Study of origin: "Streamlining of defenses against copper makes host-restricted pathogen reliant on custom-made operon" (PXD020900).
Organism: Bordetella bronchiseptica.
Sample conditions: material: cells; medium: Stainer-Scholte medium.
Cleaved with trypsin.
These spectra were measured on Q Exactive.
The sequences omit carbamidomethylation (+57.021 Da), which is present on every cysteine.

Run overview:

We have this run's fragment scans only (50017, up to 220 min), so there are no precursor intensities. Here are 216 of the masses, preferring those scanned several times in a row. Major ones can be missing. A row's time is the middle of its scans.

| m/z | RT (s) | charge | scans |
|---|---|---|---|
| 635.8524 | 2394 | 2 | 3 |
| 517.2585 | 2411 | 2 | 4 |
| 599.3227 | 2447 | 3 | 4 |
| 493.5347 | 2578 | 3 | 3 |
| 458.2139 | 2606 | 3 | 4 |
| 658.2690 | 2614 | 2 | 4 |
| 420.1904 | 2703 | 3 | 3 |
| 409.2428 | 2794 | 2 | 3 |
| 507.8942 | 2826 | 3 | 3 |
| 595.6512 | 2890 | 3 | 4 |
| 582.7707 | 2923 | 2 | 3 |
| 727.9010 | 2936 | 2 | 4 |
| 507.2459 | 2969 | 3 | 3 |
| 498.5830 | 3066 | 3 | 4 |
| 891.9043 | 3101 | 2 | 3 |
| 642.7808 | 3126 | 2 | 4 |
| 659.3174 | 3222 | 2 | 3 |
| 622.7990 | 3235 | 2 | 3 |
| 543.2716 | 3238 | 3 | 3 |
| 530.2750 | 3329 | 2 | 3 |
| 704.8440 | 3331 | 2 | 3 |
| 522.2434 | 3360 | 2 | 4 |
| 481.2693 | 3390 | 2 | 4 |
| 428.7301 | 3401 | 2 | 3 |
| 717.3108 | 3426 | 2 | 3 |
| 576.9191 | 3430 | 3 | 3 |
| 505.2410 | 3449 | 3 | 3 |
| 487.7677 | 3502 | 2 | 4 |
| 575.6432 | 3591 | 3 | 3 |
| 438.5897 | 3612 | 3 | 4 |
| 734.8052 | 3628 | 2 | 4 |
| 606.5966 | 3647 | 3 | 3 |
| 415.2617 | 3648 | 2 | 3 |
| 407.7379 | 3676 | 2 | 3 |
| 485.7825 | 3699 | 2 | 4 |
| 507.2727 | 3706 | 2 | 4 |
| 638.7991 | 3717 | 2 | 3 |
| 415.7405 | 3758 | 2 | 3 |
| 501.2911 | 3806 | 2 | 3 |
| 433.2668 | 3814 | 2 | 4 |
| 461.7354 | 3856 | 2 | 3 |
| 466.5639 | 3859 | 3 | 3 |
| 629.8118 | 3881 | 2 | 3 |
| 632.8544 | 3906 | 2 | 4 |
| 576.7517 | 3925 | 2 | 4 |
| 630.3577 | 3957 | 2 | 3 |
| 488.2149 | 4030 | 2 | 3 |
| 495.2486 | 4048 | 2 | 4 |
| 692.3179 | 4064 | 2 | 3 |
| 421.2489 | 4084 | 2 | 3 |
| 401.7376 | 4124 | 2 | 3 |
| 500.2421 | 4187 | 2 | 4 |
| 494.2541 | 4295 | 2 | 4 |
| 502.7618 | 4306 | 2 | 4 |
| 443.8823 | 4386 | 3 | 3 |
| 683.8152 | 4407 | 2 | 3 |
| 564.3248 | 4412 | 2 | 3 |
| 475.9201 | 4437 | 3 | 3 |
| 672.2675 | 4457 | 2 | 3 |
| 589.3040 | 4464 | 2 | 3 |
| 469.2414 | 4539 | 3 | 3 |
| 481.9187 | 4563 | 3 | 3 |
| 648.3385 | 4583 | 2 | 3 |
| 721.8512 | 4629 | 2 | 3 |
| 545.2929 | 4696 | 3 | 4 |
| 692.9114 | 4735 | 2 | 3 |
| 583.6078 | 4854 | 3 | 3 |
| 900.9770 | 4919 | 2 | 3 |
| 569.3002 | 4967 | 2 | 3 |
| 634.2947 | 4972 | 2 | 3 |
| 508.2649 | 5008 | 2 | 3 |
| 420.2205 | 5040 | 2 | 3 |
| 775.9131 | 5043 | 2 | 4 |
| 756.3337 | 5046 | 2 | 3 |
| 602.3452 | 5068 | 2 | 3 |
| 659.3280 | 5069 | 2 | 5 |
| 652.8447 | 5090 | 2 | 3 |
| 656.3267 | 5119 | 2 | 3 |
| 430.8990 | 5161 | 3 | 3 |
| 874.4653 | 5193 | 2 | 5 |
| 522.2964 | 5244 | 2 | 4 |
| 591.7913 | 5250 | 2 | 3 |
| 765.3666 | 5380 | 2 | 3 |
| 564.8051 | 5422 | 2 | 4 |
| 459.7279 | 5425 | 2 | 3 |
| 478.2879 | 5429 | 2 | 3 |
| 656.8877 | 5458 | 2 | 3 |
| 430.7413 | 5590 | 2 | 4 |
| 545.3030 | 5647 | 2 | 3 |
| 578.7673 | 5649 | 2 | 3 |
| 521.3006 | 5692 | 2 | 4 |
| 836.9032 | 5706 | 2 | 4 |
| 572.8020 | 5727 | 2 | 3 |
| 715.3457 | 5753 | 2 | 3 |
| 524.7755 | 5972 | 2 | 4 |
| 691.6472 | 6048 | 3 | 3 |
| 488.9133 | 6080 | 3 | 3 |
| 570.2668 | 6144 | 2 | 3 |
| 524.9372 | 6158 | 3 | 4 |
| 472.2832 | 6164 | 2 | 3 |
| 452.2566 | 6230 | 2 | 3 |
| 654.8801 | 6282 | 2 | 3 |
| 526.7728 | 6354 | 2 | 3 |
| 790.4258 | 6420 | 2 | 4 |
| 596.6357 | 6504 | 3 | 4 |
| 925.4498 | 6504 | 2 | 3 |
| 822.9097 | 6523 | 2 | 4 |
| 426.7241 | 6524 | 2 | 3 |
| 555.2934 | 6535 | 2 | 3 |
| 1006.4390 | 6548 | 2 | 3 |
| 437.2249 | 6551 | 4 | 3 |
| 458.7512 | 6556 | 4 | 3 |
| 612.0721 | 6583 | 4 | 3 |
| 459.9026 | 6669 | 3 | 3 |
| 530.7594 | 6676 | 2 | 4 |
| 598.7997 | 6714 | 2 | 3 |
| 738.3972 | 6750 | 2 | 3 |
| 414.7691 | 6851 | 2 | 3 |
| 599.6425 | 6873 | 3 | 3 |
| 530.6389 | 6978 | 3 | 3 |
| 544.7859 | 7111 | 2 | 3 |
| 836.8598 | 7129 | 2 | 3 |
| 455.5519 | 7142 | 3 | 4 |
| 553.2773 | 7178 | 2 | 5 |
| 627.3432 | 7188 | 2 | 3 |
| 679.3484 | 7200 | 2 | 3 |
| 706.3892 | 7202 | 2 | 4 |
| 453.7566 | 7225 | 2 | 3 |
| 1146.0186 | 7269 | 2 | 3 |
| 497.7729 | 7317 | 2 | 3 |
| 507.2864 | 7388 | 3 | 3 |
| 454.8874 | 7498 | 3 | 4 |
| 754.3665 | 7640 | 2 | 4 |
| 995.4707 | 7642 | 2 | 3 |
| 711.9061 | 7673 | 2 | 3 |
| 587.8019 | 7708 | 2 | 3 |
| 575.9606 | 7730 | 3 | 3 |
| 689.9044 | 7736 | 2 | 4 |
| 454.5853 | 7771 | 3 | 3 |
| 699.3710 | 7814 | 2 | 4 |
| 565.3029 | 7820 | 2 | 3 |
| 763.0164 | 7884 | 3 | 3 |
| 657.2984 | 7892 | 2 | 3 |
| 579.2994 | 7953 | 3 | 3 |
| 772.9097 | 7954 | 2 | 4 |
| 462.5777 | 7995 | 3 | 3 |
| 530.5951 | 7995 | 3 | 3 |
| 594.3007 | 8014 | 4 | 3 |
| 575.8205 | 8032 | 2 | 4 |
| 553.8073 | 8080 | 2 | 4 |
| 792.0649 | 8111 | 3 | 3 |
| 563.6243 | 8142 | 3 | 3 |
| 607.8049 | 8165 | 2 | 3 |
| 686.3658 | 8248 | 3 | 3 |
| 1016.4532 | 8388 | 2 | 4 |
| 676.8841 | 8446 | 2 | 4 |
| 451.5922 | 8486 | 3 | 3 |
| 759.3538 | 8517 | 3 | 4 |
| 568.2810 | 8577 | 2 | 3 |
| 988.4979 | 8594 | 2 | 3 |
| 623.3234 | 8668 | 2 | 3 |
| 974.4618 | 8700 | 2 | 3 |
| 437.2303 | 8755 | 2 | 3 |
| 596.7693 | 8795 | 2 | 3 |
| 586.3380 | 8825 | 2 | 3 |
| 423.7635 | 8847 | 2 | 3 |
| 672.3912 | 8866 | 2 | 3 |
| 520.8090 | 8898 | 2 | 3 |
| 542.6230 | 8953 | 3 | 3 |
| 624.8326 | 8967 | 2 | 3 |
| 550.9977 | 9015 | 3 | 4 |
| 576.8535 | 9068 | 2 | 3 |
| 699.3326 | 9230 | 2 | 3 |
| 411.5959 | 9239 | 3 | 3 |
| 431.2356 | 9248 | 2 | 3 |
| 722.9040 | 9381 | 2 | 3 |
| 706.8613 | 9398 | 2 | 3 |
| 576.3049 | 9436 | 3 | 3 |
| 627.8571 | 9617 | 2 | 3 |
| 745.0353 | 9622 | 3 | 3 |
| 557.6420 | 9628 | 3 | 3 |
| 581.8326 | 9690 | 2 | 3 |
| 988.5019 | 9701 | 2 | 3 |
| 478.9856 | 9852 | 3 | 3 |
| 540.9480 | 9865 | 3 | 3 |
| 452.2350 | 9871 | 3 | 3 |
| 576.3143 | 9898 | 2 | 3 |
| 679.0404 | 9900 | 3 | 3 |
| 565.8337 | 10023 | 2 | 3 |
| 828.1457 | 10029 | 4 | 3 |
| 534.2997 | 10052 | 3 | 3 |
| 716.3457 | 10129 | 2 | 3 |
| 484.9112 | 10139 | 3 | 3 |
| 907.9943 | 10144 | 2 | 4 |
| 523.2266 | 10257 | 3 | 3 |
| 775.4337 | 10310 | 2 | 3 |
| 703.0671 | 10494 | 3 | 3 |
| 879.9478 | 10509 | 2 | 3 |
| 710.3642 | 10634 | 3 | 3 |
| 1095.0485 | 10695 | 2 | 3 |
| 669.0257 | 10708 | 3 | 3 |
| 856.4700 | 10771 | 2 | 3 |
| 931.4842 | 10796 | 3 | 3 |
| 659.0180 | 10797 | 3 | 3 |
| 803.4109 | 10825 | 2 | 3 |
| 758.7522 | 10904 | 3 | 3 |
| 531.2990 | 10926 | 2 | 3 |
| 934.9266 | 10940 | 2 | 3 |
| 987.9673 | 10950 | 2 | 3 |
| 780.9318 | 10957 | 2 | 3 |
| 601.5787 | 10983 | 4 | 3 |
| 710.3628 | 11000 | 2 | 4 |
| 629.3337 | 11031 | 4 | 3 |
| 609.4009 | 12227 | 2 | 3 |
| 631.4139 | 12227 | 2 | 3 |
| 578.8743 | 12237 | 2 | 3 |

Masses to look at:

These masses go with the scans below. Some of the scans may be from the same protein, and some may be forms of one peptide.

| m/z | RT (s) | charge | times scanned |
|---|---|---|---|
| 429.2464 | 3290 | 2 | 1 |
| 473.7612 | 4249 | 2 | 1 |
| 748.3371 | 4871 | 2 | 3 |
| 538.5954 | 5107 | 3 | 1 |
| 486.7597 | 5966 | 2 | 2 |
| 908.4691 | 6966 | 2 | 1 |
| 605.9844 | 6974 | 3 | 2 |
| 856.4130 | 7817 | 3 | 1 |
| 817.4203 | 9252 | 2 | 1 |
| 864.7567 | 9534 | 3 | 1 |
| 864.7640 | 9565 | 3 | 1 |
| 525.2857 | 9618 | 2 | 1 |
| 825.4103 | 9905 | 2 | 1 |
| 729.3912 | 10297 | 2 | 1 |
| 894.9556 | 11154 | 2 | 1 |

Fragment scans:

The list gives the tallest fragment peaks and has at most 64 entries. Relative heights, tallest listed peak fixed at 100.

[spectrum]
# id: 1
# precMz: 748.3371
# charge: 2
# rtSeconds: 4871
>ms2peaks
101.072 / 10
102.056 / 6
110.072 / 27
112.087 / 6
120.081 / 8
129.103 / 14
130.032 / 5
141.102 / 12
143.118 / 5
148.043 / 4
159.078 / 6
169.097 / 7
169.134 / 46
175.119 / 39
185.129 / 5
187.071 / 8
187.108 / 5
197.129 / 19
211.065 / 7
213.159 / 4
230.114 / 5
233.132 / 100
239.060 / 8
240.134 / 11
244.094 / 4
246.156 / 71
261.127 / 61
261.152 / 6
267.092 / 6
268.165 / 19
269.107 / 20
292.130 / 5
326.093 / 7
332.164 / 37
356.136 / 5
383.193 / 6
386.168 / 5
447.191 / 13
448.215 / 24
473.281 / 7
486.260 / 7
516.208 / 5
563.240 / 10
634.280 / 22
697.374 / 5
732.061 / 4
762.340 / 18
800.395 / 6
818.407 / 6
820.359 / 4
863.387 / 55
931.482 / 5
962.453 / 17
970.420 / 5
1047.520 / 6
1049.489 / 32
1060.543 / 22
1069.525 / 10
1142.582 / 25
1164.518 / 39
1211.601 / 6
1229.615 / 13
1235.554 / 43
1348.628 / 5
Candidates, best first:
* M(ox)LADSVTQADSDAR [near certain]
Annotated peaks: 101.072 (imm Q), 112.087 (imm R-NH3), 159.078 (int AD-CO), 169.097 (int SV-H2O), 175.119 (y1), 185.129 (int LA), 187.071 (int AD), 187.108 (int SV), 197.129 (b2-CH4SO), 230.114 (int TQ), 233.132 (a2), 246.156 (y2), 261.127 (b2), 268.165 (b3-CH4SO), 332.164 (b3), 383.193 (b4-CH4SO), 447.191 (b4), 448.215 (y4), 516.208 (b5-H2O), 563.240 (y5), 634.280 (y6), 762.340 (y7), 863.387 (y8), 962.453 (y9), 1049.489 (y10), 1164.518 (y11), 1235.554 (y12), 1348.628 (y13)

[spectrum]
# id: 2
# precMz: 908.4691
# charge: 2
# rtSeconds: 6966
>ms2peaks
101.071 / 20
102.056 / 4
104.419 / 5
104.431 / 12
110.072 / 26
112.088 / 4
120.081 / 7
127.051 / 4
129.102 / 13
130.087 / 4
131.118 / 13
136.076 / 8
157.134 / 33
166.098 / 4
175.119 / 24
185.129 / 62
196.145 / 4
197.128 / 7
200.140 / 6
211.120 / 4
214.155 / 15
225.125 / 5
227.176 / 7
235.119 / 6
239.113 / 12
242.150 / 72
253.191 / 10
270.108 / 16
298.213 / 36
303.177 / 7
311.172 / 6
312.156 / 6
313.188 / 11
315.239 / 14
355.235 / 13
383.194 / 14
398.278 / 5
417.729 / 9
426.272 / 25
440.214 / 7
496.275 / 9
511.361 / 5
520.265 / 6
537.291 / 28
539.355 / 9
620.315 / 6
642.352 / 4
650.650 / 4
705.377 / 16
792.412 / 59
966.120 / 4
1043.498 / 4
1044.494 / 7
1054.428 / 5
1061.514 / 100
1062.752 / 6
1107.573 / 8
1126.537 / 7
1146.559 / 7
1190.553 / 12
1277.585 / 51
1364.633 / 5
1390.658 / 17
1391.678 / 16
Candidates, best first:
* ALLQISEPGDSPAPHQR [near certain]
Annotated peaks: 101.071 (imm Q), 102.056 (imm E), 110.072 (imm H), 112.088 (imm R-NH3), 157.134 (a2), 175.119 (y1), 185.129 (b2), 214.155 (int LQ-CO), 227.176 (int LL), 235.119 (int PH), 242.150 (int LQ), 270.108 (int PGD), 298.213 (b3), 303.177 (y2), 355.235 (int LLQ), 398.278 (a4), 426.272 (b4), 511.361 (a5), 520.265 (y4-NH3), 537.291 (y4), 539.355 (b5), 705.377 (y6), 792.412 (y7), 1043.498 (y10-H2O), 1044.494 (y10-NH3), 1061.514 (y10), 1190.553 (y11), 1277.585 (y12), 1390.658 (y13)

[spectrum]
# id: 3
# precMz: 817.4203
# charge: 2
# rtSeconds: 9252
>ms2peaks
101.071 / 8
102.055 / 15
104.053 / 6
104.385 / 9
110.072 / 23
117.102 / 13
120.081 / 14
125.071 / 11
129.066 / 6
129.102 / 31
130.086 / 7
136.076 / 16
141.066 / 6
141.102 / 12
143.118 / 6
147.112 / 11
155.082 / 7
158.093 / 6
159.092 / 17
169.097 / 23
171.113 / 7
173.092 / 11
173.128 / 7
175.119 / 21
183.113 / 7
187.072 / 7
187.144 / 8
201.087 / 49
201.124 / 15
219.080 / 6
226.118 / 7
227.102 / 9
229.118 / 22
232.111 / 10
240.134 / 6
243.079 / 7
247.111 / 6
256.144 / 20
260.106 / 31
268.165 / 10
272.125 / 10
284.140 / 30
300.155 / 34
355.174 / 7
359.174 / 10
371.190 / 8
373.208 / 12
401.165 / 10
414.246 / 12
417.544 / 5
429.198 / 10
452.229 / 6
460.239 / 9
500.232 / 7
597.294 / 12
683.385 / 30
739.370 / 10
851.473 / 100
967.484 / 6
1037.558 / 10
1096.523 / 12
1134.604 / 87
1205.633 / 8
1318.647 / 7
Candidates, best first:
* AEVEAPWPAPATPAAR [near certain]
Annotated peaks: 102.055 (imm E), 141.102 (int AP-CO), 158.093 (y1-NH3), 159.092 (imm W), 169.097 (int AP), 173.092 (a2), 175.119 (y1), 201.087 (b2), 201.124 (int EV-CO), 229.118 (int EV), 240.134 (int APA), 256.144 (int PW-CO), 284.140 (int PW), 300.155 (b3), 355.174 (int APW), 414.246 (y4), 429.198 (b4), 452.229 (int APWP), 500.232 (b5), 683.385 (y7), 851.473 (y9), 1037.558 (y10), 1134.604 (y11), 1205.633 (y12)

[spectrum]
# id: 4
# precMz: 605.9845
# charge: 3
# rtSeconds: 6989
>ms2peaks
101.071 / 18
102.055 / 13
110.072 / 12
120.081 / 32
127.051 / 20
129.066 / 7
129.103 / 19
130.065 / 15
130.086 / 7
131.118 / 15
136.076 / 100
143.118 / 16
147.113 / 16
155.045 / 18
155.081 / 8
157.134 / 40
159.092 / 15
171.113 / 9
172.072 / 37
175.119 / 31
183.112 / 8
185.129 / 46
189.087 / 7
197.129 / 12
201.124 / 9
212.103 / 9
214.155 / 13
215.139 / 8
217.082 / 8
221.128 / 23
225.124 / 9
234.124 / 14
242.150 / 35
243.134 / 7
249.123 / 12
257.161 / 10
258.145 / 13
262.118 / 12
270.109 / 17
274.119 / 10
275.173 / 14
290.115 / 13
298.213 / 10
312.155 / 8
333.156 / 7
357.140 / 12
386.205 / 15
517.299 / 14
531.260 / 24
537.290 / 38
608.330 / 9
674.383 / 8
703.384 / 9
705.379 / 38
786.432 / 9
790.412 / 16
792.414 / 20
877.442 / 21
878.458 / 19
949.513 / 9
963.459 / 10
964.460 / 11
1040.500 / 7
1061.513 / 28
Same neutral mass as scan 2, at another charge and at about the same time. Recurring here: that scan's b2, b3, y1, y4, y6, y7 and y10.
Candidates, best first:
* ALLQISEPGDSPAPHQR [near certain]
Annotated peaks: 101.071 (imm Q), 102.055 (imm E), 110.072 (imm H), 157.134 (a2), 175.119 (y1), 185.129 (b2), 270.109 (int PGD), 298.213 (b3), 357.140 (int PGDS), 531.260 (y10 2+), 537.290 (y4), 608.330 (y5), 705.379 (y6), 792.414 (y7), 964.460 (y9), 1061.513 (y10)

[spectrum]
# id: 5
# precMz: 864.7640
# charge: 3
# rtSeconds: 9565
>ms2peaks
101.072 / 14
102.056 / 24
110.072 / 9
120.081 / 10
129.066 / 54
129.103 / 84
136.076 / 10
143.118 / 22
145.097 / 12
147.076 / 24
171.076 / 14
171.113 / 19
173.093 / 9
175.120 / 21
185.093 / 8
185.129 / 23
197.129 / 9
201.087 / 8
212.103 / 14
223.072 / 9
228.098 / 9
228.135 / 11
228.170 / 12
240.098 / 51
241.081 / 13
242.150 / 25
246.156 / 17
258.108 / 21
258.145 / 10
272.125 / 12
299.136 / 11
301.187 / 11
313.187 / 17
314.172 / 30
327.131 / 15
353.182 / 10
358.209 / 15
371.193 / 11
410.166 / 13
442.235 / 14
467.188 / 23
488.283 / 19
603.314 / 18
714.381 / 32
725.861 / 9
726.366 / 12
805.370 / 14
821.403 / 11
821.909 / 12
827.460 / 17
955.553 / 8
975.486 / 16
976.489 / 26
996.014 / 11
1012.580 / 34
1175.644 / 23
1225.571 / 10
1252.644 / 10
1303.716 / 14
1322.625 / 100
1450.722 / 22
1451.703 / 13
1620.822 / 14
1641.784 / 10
Candidates, best first:
* EQSTGVEAAVAVKPSYGLSDDEIAR [near certain]
Annotated peaks: 101.072 (imm Q), 102.056 (a1), 136.076 (imm Y), 175.120 (y1), 240.098 (b2-H2O), 241.081 (b2-NH3), 242.150 (int AAV), 246.156 (y2), 258.108 (b2), 258.145 (int TGV), 272.125 (int EAA), 313.187 (int KPS), 314.172 (int EIA), 327.131 (b3-H2O), 371.193 (int VEAA), 488.283 (y4), 603.314 (y5), 725.861 (y13 2+), 726.366 (y13 2+ isotope), 805.370 (y7), 975.486 (y9), 996.014 (y19 2+), 1225.571 (y11), 1252.644 (b13-H2O), 1322.625 (y12), 1450.722 (y13), 1620.822 (y15)

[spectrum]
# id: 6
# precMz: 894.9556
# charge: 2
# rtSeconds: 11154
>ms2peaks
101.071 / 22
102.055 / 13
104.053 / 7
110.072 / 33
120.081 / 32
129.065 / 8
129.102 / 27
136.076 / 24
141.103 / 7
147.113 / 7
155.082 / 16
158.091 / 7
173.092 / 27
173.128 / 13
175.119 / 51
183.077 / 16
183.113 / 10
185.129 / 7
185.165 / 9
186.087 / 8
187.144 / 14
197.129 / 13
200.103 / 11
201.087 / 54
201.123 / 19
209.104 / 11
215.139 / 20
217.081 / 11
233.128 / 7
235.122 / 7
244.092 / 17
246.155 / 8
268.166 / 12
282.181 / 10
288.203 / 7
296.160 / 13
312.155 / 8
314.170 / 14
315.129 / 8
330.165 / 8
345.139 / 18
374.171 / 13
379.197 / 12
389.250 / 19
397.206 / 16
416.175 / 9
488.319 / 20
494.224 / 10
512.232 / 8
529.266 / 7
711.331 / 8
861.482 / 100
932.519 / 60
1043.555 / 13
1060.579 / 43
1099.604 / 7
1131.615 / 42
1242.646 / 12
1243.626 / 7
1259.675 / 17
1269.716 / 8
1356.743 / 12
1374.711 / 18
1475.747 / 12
Candidates, best first:
* EALTDQAQAPFEVTLR [near certain]
Annotated peaks: 101.071 (imm Q), 102.055 (a1), 120.081 (imm F), 158.091 (y1-NH3), 173.092 (a2), 173.128 (int VT-CO), 175.119 (y1), 183.077 (b2-H2O), 183.113 (int VT-H2O), 185.129 (int AL), 187.144 (int LT-CO), 197.129 (int LT-H2O), 200.103 (int QA), 201.087 (b2), 201.123 (int VT), 215.139 (int LT), 217.081 (int TD), 244.092 (int DQ), 288.203 (y2), 296.160 (b3-H2O), 312.155 (int LTD-H2O), 314.170 (b3), 315.129 (int DQA), 330.165 (int LTD), 345.139 (int TDQ), 374.171 (int PFE), 389.250 (y3), 397.206 (b4-H2O), 416.175 (int TDQA), 488.319 (y4), 512.232 (b5-H2O), 711.331 (b7-H2O), 861.482 (y7), 932.519 (y8), 1043.555 (y9-NH3), 1060.579 (y9), 1131.615 (y10), 1242.646 (y11-NH3), 1259.675 (y11), 1374.711 (y12), 1475.747 (y13)

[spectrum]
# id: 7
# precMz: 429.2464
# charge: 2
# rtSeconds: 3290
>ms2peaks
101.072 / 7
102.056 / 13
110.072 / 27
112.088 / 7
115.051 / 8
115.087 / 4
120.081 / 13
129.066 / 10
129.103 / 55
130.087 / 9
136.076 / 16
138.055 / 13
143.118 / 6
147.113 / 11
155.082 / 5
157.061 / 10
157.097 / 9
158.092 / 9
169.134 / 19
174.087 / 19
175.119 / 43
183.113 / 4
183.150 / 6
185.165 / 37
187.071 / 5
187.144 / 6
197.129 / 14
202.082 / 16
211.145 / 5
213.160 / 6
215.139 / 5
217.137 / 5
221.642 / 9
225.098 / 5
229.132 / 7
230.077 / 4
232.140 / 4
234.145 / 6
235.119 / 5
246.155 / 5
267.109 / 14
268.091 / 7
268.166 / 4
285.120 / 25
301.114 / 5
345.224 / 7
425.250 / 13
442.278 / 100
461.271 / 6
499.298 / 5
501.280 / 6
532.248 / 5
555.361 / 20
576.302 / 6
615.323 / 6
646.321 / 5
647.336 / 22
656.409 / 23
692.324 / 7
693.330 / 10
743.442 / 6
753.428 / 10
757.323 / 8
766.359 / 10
Candidates, best first:
* NSTIPVAR [near certain]
Annotated peaks: 112.088 (imm R-NH3), 158.092 (y1-NH3), 174.087 (a2), 175.119 (y1), 202.082 (b2), 221.642 (y4 2+), 229.132 (y2-NH3), 246.155 (y2), 268.166 (int PVA), 285.120 (b3-H2O), 345.224 (y3), 425.250 (y4-NH3), 442.278 (y4), 555.361 (y5), 656.409 (y6), 743.442 (y7)

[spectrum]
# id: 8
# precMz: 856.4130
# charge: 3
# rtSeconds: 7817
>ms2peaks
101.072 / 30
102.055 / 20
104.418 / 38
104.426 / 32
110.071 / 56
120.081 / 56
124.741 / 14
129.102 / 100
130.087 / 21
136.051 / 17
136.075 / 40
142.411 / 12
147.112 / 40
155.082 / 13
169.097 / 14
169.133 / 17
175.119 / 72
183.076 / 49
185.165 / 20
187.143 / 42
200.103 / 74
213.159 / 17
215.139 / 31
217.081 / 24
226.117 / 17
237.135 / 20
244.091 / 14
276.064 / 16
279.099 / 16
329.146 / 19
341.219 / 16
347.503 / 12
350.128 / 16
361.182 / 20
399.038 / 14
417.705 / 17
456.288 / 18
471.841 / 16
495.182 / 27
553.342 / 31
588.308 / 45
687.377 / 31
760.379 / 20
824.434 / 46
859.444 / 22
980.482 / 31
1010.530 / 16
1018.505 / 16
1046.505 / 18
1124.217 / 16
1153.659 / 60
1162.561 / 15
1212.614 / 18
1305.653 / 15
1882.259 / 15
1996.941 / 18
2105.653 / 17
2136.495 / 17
Candidates, best first:
* AQEFTTFKDGQ(deam)TAMSVHVVQGER [likely]
* AQEFTTFKDGQTAMSVHVVQGER isolated at M+1 [long shot]
A deamidated peptide is hard to tell from a heavier isotope of the unmodified one.
Annotated peaks for the leading candidate: 101.072 (imm Q), 102.055 (imm E), 110.071 (imm H), 120.081 (imm F), 175.119 (y1), 183.076 (b2-NH3), 200.103 (b2), 329.146 (b3), 361.182 (y3), 588.308 (y5), 687.377 (y6), 824.434 (y7), 1010.530 (y9), 1046.505 (y19 2+), 1212.614 (y11)

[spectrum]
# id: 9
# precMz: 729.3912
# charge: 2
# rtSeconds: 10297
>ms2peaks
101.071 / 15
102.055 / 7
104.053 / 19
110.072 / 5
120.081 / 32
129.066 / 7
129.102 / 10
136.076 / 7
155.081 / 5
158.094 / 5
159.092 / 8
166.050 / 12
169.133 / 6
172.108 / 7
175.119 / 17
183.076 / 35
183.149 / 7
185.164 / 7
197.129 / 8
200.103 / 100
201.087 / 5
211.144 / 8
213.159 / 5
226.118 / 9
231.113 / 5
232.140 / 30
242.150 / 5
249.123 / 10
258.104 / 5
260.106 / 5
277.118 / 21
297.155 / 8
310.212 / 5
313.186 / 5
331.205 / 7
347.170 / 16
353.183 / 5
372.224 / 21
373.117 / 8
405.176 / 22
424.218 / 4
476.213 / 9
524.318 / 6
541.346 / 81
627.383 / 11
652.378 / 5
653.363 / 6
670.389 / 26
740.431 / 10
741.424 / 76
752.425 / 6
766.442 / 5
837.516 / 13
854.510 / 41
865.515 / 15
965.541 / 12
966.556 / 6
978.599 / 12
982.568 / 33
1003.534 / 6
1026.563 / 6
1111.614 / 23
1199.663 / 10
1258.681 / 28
Candidates, best first:
* AQFEQLAEPLVGR [near certain]
Annotated peaks: 101.071 (imm Q), 102.055 (imm E), 120.081 (imm F), 158.094 (y1-NH3), 172.108 (a2), 175.119 (y1), 183.076 (b2-NH3), 183.149 (int PL-CO), 200.103 (b2), 201.087 (int AE), 211.144 (int PL), 232.140 (y2), 242.150 (int QL), 249.123 (int FE-CO), 277.118 (int FE), 310.212 (int PLV), 313.186 (int QLA), 331.205 (y3), 347.170 (b3), 405.176 (int QFE), 476.213 (b4), 524.318 (y5-NH3), 541.346 (y5), 652.378 (y6-H2O), 653.363 (y6-NH3), 670.389 (y6), 741.424 (y7), 854.510 (y8), 965.541 (y9-NH3), 982.568 (y9), 1111.614 (y10), 1258.681 (y11)
Looks chimeric with: LVGAKPDAILIAGAGTPSALPQK, charge 3, m/z 730.09; its peaks: 213.159 (b2), 372.224 (y3), 740.431 (y7), 752.425 (b8), 865.515 (b9), 978.599 (b10), 1026.563 (y11)

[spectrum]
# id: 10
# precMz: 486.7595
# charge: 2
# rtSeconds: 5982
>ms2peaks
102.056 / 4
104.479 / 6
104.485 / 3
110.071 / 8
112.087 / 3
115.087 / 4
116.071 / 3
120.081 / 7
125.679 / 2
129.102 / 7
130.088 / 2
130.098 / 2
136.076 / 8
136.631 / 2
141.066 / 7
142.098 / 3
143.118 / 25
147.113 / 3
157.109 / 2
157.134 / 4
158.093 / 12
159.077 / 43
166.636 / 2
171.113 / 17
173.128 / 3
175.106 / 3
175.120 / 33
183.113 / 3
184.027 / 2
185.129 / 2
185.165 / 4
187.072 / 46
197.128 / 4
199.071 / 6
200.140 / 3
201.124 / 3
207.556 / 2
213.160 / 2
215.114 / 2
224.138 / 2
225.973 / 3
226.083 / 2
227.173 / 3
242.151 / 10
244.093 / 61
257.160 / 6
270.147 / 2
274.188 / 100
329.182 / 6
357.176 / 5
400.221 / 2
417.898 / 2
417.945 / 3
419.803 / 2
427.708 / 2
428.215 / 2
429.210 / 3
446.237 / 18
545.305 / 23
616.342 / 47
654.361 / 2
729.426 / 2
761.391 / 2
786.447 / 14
Candidates, best first:
* DAGLAVGDVR [near certain]
Annotated peaks: 112.087 (imm R-NH3), 143.118 (int GL-CO), 157.109 (y1-H2O), 157.134 (int LA-CO), 158.093 (y1-NH3), 159.077 (a2), 171.113 (int GL), 175.120 (y1), 185.129 (int LA), 187.072 (b2), 226.083 (b3-H2O), 242.151 (int AGL), 244.093 (b3), 257.160 (y2-NH3), 274.188 (y2), 329.182 (a4), 357.176 (b4), 400.221 (a5), 428.215 (b5), 429.210 (y4-NH3), 446.237 (y4), 545.305 (y5), 616.342 (y6), 729.426 (y7), 786.447 (y8)

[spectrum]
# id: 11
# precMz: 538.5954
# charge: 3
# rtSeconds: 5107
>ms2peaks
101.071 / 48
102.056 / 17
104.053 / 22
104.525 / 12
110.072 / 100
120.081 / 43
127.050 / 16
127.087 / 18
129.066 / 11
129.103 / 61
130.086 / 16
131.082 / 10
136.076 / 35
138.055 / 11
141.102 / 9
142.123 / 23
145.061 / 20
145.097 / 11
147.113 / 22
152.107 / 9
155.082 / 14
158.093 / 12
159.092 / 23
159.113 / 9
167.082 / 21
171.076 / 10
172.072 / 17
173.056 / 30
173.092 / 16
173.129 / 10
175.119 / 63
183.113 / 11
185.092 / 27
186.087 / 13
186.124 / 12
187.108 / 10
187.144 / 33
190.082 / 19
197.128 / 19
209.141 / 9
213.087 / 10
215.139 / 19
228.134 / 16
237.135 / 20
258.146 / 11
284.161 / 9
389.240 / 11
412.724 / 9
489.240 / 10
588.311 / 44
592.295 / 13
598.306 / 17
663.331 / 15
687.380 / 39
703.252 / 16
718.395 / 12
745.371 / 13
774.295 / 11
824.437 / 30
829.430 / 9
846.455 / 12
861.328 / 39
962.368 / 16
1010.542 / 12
Candidates, best first:
* DGQTAMSVHVVQGER [near certain]
Annotated peaks: 101.071 (imm Q), 102.056 (imm E), 104.053 (imm M), 110.072 (imm H), 145.061 (a2), 158.093 (y1-NH3), 173.056 (b2), 175.119 (y1), 412.724 (y7 2+), 489.240 (y4), 588.311 (y5), 598.306 (y11-NH3 2+), 687.380 (y6), 824.437 (y7), 1010.542 (y9)

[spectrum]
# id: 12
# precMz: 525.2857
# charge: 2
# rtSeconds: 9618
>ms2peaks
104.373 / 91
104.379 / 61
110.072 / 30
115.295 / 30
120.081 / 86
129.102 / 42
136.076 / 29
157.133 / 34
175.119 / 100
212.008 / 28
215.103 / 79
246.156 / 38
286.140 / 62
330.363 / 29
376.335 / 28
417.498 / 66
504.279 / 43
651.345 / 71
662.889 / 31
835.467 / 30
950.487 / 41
Candidates, best first:
* VDALFSLER [near certain]
Annotated peaks: 120.081 (imm F), 175.119 (y1), 215.103 (b2), 286.140 (b3), 504.279 (y4), 651.345 (y5), 835.467 (y7), 950.487 (y8)

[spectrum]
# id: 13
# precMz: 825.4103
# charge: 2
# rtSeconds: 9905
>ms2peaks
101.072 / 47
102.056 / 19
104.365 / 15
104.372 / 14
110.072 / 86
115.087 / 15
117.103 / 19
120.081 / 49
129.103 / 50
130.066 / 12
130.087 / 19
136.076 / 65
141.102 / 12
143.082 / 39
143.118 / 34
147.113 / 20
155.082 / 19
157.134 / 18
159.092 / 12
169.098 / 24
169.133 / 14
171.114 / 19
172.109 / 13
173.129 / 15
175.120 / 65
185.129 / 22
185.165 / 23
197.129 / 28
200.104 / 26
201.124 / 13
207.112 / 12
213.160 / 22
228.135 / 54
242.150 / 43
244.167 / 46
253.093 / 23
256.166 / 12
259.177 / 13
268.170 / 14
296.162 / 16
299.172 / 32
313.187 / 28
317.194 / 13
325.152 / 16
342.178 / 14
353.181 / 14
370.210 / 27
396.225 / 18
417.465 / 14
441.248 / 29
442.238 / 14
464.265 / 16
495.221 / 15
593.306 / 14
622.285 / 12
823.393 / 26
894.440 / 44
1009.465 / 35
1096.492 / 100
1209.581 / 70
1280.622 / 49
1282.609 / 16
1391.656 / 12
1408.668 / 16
Candidates, best first:
* AAVQALSDATEEFAAR [near certain]
Annotated peaks: 101.072 (imm Q), 102.056 (imm E), 115.087 (a2), 120.081 (imm F), 143.082 (b2), 175.120 (y1), 242.150 (b3), 299.172 (int AVQ), 313.187 (int QAL), 317.194 (y3), 353.181 (b4-NH3), 370.210 (b4), 441.248 (b5), 464.265 (y4), 593.306 (y5), 823.393 (y7), 894.440 (y8), 1009.465 (y9), 1096.492 (y10), 1209.581 (y11), 1280.622 (y12), 1391.656 (y13-NH3), 1408.668 (y13)

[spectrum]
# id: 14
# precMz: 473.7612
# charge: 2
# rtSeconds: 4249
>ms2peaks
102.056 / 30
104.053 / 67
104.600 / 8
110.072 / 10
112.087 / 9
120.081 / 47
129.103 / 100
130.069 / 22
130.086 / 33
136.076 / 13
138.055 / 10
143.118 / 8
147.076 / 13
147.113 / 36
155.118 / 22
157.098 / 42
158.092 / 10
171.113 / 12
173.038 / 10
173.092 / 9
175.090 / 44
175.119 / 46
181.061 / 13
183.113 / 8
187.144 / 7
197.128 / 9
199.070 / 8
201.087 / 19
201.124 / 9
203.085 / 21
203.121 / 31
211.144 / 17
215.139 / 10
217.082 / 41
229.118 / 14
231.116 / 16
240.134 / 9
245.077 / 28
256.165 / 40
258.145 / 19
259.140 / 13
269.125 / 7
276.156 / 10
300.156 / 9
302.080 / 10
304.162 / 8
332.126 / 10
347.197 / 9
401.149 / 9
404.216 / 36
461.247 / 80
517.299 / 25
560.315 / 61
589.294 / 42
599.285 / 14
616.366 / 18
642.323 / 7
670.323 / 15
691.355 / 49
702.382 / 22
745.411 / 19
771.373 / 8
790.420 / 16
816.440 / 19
Candidates, best first:
* GVVMVGGATR [near certain]
Annotated peaks: 104.053 (imm M), 112.087 (imm R-NH3), 129.103 (a2), 157.098 (b2), 158.092 (y1-NH3), 175.119 (y1), 256.165 (b3), 259.140 (y2-NH3), 461.247 (y5), 560.315 (y6), 691.355 (y7), 790.420 (y8)
Looks chimeric with: MAEVLGAEK, charge 2, m/z 474.25; its peaks: 147.113 (y1), 203.085 (b2), 276.156 (y2), 332.126 (b3), 404.216 (y4), 517.299 (y5), 616.366 (y6), 745.411 (y7), 816.440 (y8)

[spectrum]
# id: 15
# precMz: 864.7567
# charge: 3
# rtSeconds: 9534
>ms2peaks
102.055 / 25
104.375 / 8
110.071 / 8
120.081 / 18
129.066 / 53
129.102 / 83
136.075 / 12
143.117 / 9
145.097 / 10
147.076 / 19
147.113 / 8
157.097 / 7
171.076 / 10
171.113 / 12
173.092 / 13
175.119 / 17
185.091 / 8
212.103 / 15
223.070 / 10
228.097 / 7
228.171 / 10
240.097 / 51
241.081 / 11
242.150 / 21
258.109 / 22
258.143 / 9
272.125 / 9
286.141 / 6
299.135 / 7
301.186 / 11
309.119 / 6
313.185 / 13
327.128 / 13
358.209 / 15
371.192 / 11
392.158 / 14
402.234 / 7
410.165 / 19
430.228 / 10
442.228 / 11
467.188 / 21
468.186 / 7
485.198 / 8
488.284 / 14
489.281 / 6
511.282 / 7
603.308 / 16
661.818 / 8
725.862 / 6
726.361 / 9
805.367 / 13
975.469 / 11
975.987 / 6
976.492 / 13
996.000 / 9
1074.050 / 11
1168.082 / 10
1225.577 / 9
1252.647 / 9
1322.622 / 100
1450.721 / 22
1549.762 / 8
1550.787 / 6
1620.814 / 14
The same precursor as scan 5. The peaks in common include scan 5's y7, y9, y11, y12, y13, y13 2+, y15 and y19 2+.
Candidates, best first:
* EQSTGVEAAVAVKPSYGLSDDEIAR [very likely]
Annotated peaks: 102.055 (a1), 129.102 (int GV-CO), 136.075 (imm Y), 143.117 (int AV-CO), 157.097 (int GV), 171.113 (int AV), 175.119 (y1), 185.091 (int PS), 228.171 (int VK), 240.097 (b2-H2O), 241.081 (b2-NH3), 242.150 (int AAV), 258.109 (b2), 258.143 (int TGV), 272.125 (int EAA), 286.141 (int GVE), 313.185 (int KPS), 327.128 (b3-H2O), 371.192 (int VEAA), 485.198 (b5-H2O), 488.284 (y4), 603.308 (y5), 661.818 (y12 2+), 725.862 (y13 2+), 726.361 (y13 2+ isotope), 805.367 (y7), 975.469 (y9), 996.000 (y19 2+), 1074.050 (y21 2+), 1168.082 (y23 2+), 1225.577 (y11), 1252.647 (b13-H2O), 1322.622 (y12), 1450.721 (y13), 1549.762 (y14), 1620.814 (y15)

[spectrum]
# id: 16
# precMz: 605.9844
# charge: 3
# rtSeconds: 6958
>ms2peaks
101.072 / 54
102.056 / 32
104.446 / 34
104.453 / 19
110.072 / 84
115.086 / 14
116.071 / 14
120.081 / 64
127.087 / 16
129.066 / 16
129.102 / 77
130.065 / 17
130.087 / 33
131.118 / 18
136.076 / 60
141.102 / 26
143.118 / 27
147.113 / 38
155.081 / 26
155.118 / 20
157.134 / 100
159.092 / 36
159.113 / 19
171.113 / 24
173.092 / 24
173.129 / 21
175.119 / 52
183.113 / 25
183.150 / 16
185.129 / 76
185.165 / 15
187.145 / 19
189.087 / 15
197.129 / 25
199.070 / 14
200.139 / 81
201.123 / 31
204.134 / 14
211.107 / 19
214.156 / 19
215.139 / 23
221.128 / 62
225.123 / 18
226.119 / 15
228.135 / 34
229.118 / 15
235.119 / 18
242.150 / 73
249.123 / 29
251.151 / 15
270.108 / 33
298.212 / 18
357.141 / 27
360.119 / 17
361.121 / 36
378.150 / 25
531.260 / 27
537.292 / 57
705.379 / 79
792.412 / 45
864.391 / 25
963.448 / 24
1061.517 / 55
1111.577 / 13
The same precursor as scan 4. Shared peaks include scan 4's b2, b3, y1, y4, y6, y7, y10 and y10 2+.
Candidates, best first:
* ALLQISEPGDSPAPHQR [very likely]
Annotated peaks: 101.072 (imm Q), 102.056 (imm E), 110.072 (imm H), 157.134 (a2), 175.119 (y1), 185.129 (b2), 270.108 (int PGD), 298.212 (b3), 357.141 (int PGDS), 531.260 (y10 2+), 537.292 (y4), 705.379 (y6), 792.412 (y7), 1061.517 (y10)

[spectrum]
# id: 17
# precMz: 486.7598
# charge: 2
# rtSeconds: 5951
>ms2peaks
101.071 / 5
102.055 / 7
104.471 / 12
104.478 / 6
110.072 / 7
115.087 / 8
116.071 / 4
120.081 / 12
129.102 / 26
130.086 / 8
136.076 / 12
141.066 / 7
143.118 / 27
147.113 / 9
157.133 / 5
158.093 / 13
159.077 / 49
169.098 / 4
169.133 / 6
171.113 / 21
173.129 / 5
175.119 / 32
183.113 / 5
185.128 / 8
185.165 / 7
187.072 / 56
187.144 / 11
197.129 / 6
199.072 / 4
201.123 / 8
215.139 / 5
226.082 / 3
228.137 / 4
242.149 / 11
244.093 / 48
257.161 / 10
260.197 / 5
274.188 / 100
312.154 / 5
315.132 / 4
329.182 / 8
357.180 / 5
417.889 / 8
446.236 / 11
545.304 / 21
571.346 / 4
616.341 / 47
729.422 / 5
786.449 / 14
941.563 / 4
Same precursor as scan 10. Shared peaks include that scan's b4, y1, y2, y4, y5, y6, y7 and y8.
Candidates, best first:
* DAGLAVGDVR [near certain]
Annotated peaks: 143.118 (int GL-CO), 157.133 (int LA-CO), 158.093 (y1-NH3), 159.077 (a2), 171.113 (int GL), 175.119 (y1), 185.128 (int LA), 187.072 (b2), 226.082 (b3-H2O), 228.137 (int AVG), 242.149 (int AGL), 244.093 (b3), 257.161 (y2-NH3), 274.188 (y2), 329.182 (a4), 357.180 (b4), 446.236 (y4), 545.304 (y5), 616.341 (y6), 729.422 (y7), 786.449 (y8)

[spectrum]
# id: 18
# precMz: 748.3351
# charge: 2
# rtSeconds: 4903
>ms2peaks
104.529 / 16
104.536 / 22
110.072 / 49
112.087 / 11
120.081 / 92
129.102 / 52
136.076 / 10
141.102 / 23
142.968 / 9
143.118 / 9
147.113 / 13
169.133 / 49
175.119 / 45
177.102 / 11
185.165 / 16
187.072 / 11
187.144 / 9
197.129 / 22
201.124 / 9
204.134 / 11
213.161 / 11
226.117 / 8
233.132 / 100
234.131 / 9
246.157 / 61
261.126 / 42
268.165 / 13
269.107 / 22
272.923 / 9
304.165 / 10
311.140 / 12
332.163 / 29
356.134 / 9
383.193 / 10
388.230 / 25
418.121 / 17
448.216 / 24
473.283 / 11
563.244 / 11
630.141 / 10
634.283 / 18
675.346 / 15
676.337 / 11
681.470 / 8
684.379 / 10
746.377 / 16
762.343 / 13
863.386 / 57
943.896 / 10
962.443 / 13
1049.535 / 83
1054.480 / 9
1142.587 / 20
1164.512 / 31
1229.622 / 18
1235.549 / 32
Same precursor as scan 1. Recurring here: that scan's y4, y5, y6, y7, y8, y9, y11 and y12.
Candidates, best first:
* M(ox)LADSVTQADSDAR [near certain]
Annotated peaks: 112.087 (imm R-NH3), 175.119 (y1), 197.129 (b2-CH4SO), 233.132 (a2), 246.157 (y2), 261.126 (b2), 268.165 (b3-CH4SO), 304.165 (a3), 332.163 (b3), 383.193 (b4-CH4SO), 448.216 (y4), 563.244 (y5), 634.283 (y6), 762.343 (y7), 863.386 (y8), 962.443 (y9), 1164.512 (y11), 1235.549 (y12)

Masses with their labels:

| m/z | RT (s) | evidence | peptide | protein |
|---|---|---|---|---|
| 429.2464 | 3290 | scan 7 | NSTIPVAR | hscA |
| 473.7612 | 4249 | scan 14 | GVVMVGGATR | hscA |
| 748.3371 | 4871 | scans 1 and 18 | M(ox)LADSVTQADSDAR | hscA |
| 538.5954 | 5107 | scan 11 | DGQTAMSVHVVQGER | hscA |
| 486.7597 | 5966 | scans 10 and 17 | DAGLAVGDVR | hscA |
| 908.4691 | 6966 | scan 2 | ALLQISEPGDSPAPHQR | hscA |
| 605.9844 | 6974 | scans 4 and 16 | ALLQISEPGDSPAPHQR | hscA |
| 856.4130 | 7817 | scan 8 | AQEFTTFKDGQ(deam)TAMSVHVVQGER (uncertain) | hscA |
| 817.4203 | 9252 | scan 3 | AEVEAPWPAPATPAAR | pabB |
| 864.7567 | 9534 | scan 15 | EQSTGVEAAVAVKPSYGLSDDEIAR | hscA |
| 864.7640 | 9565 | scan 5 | EQSTGVEAAVAVKPSYGLSDDEIAR | hscA |
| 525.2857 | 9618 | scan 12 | VDALFSLER | pabB |
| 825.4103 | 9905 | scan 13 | AAVQALSDATEEFAAR | hscA |
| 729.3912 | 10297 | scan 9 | AQFEQLAEPLVGR | hscA |
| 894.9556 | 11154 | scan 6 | EALTDQAQAPFEVTLR | hscA |

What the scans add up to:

- Scans 1, 2, 4, 5, 6, 7, 8, 9, 10, 11, 13, 14, 15, 16, 17 and 18: 11 peptides of Chaperone protein HscA homolog (hscA, Q7WK59). These scans cover residues 2-18, 273-288, 300-312, 323-342, 415-445, 490-528 and 586-601 of its 620 residues.
- Scans 3 and 12: 2 peptides of Aminodeoxychorismate synthase, component I (pabB, A0ABR4RA25). These scans cover residues 92-107 and 252-260 of its 375 residues.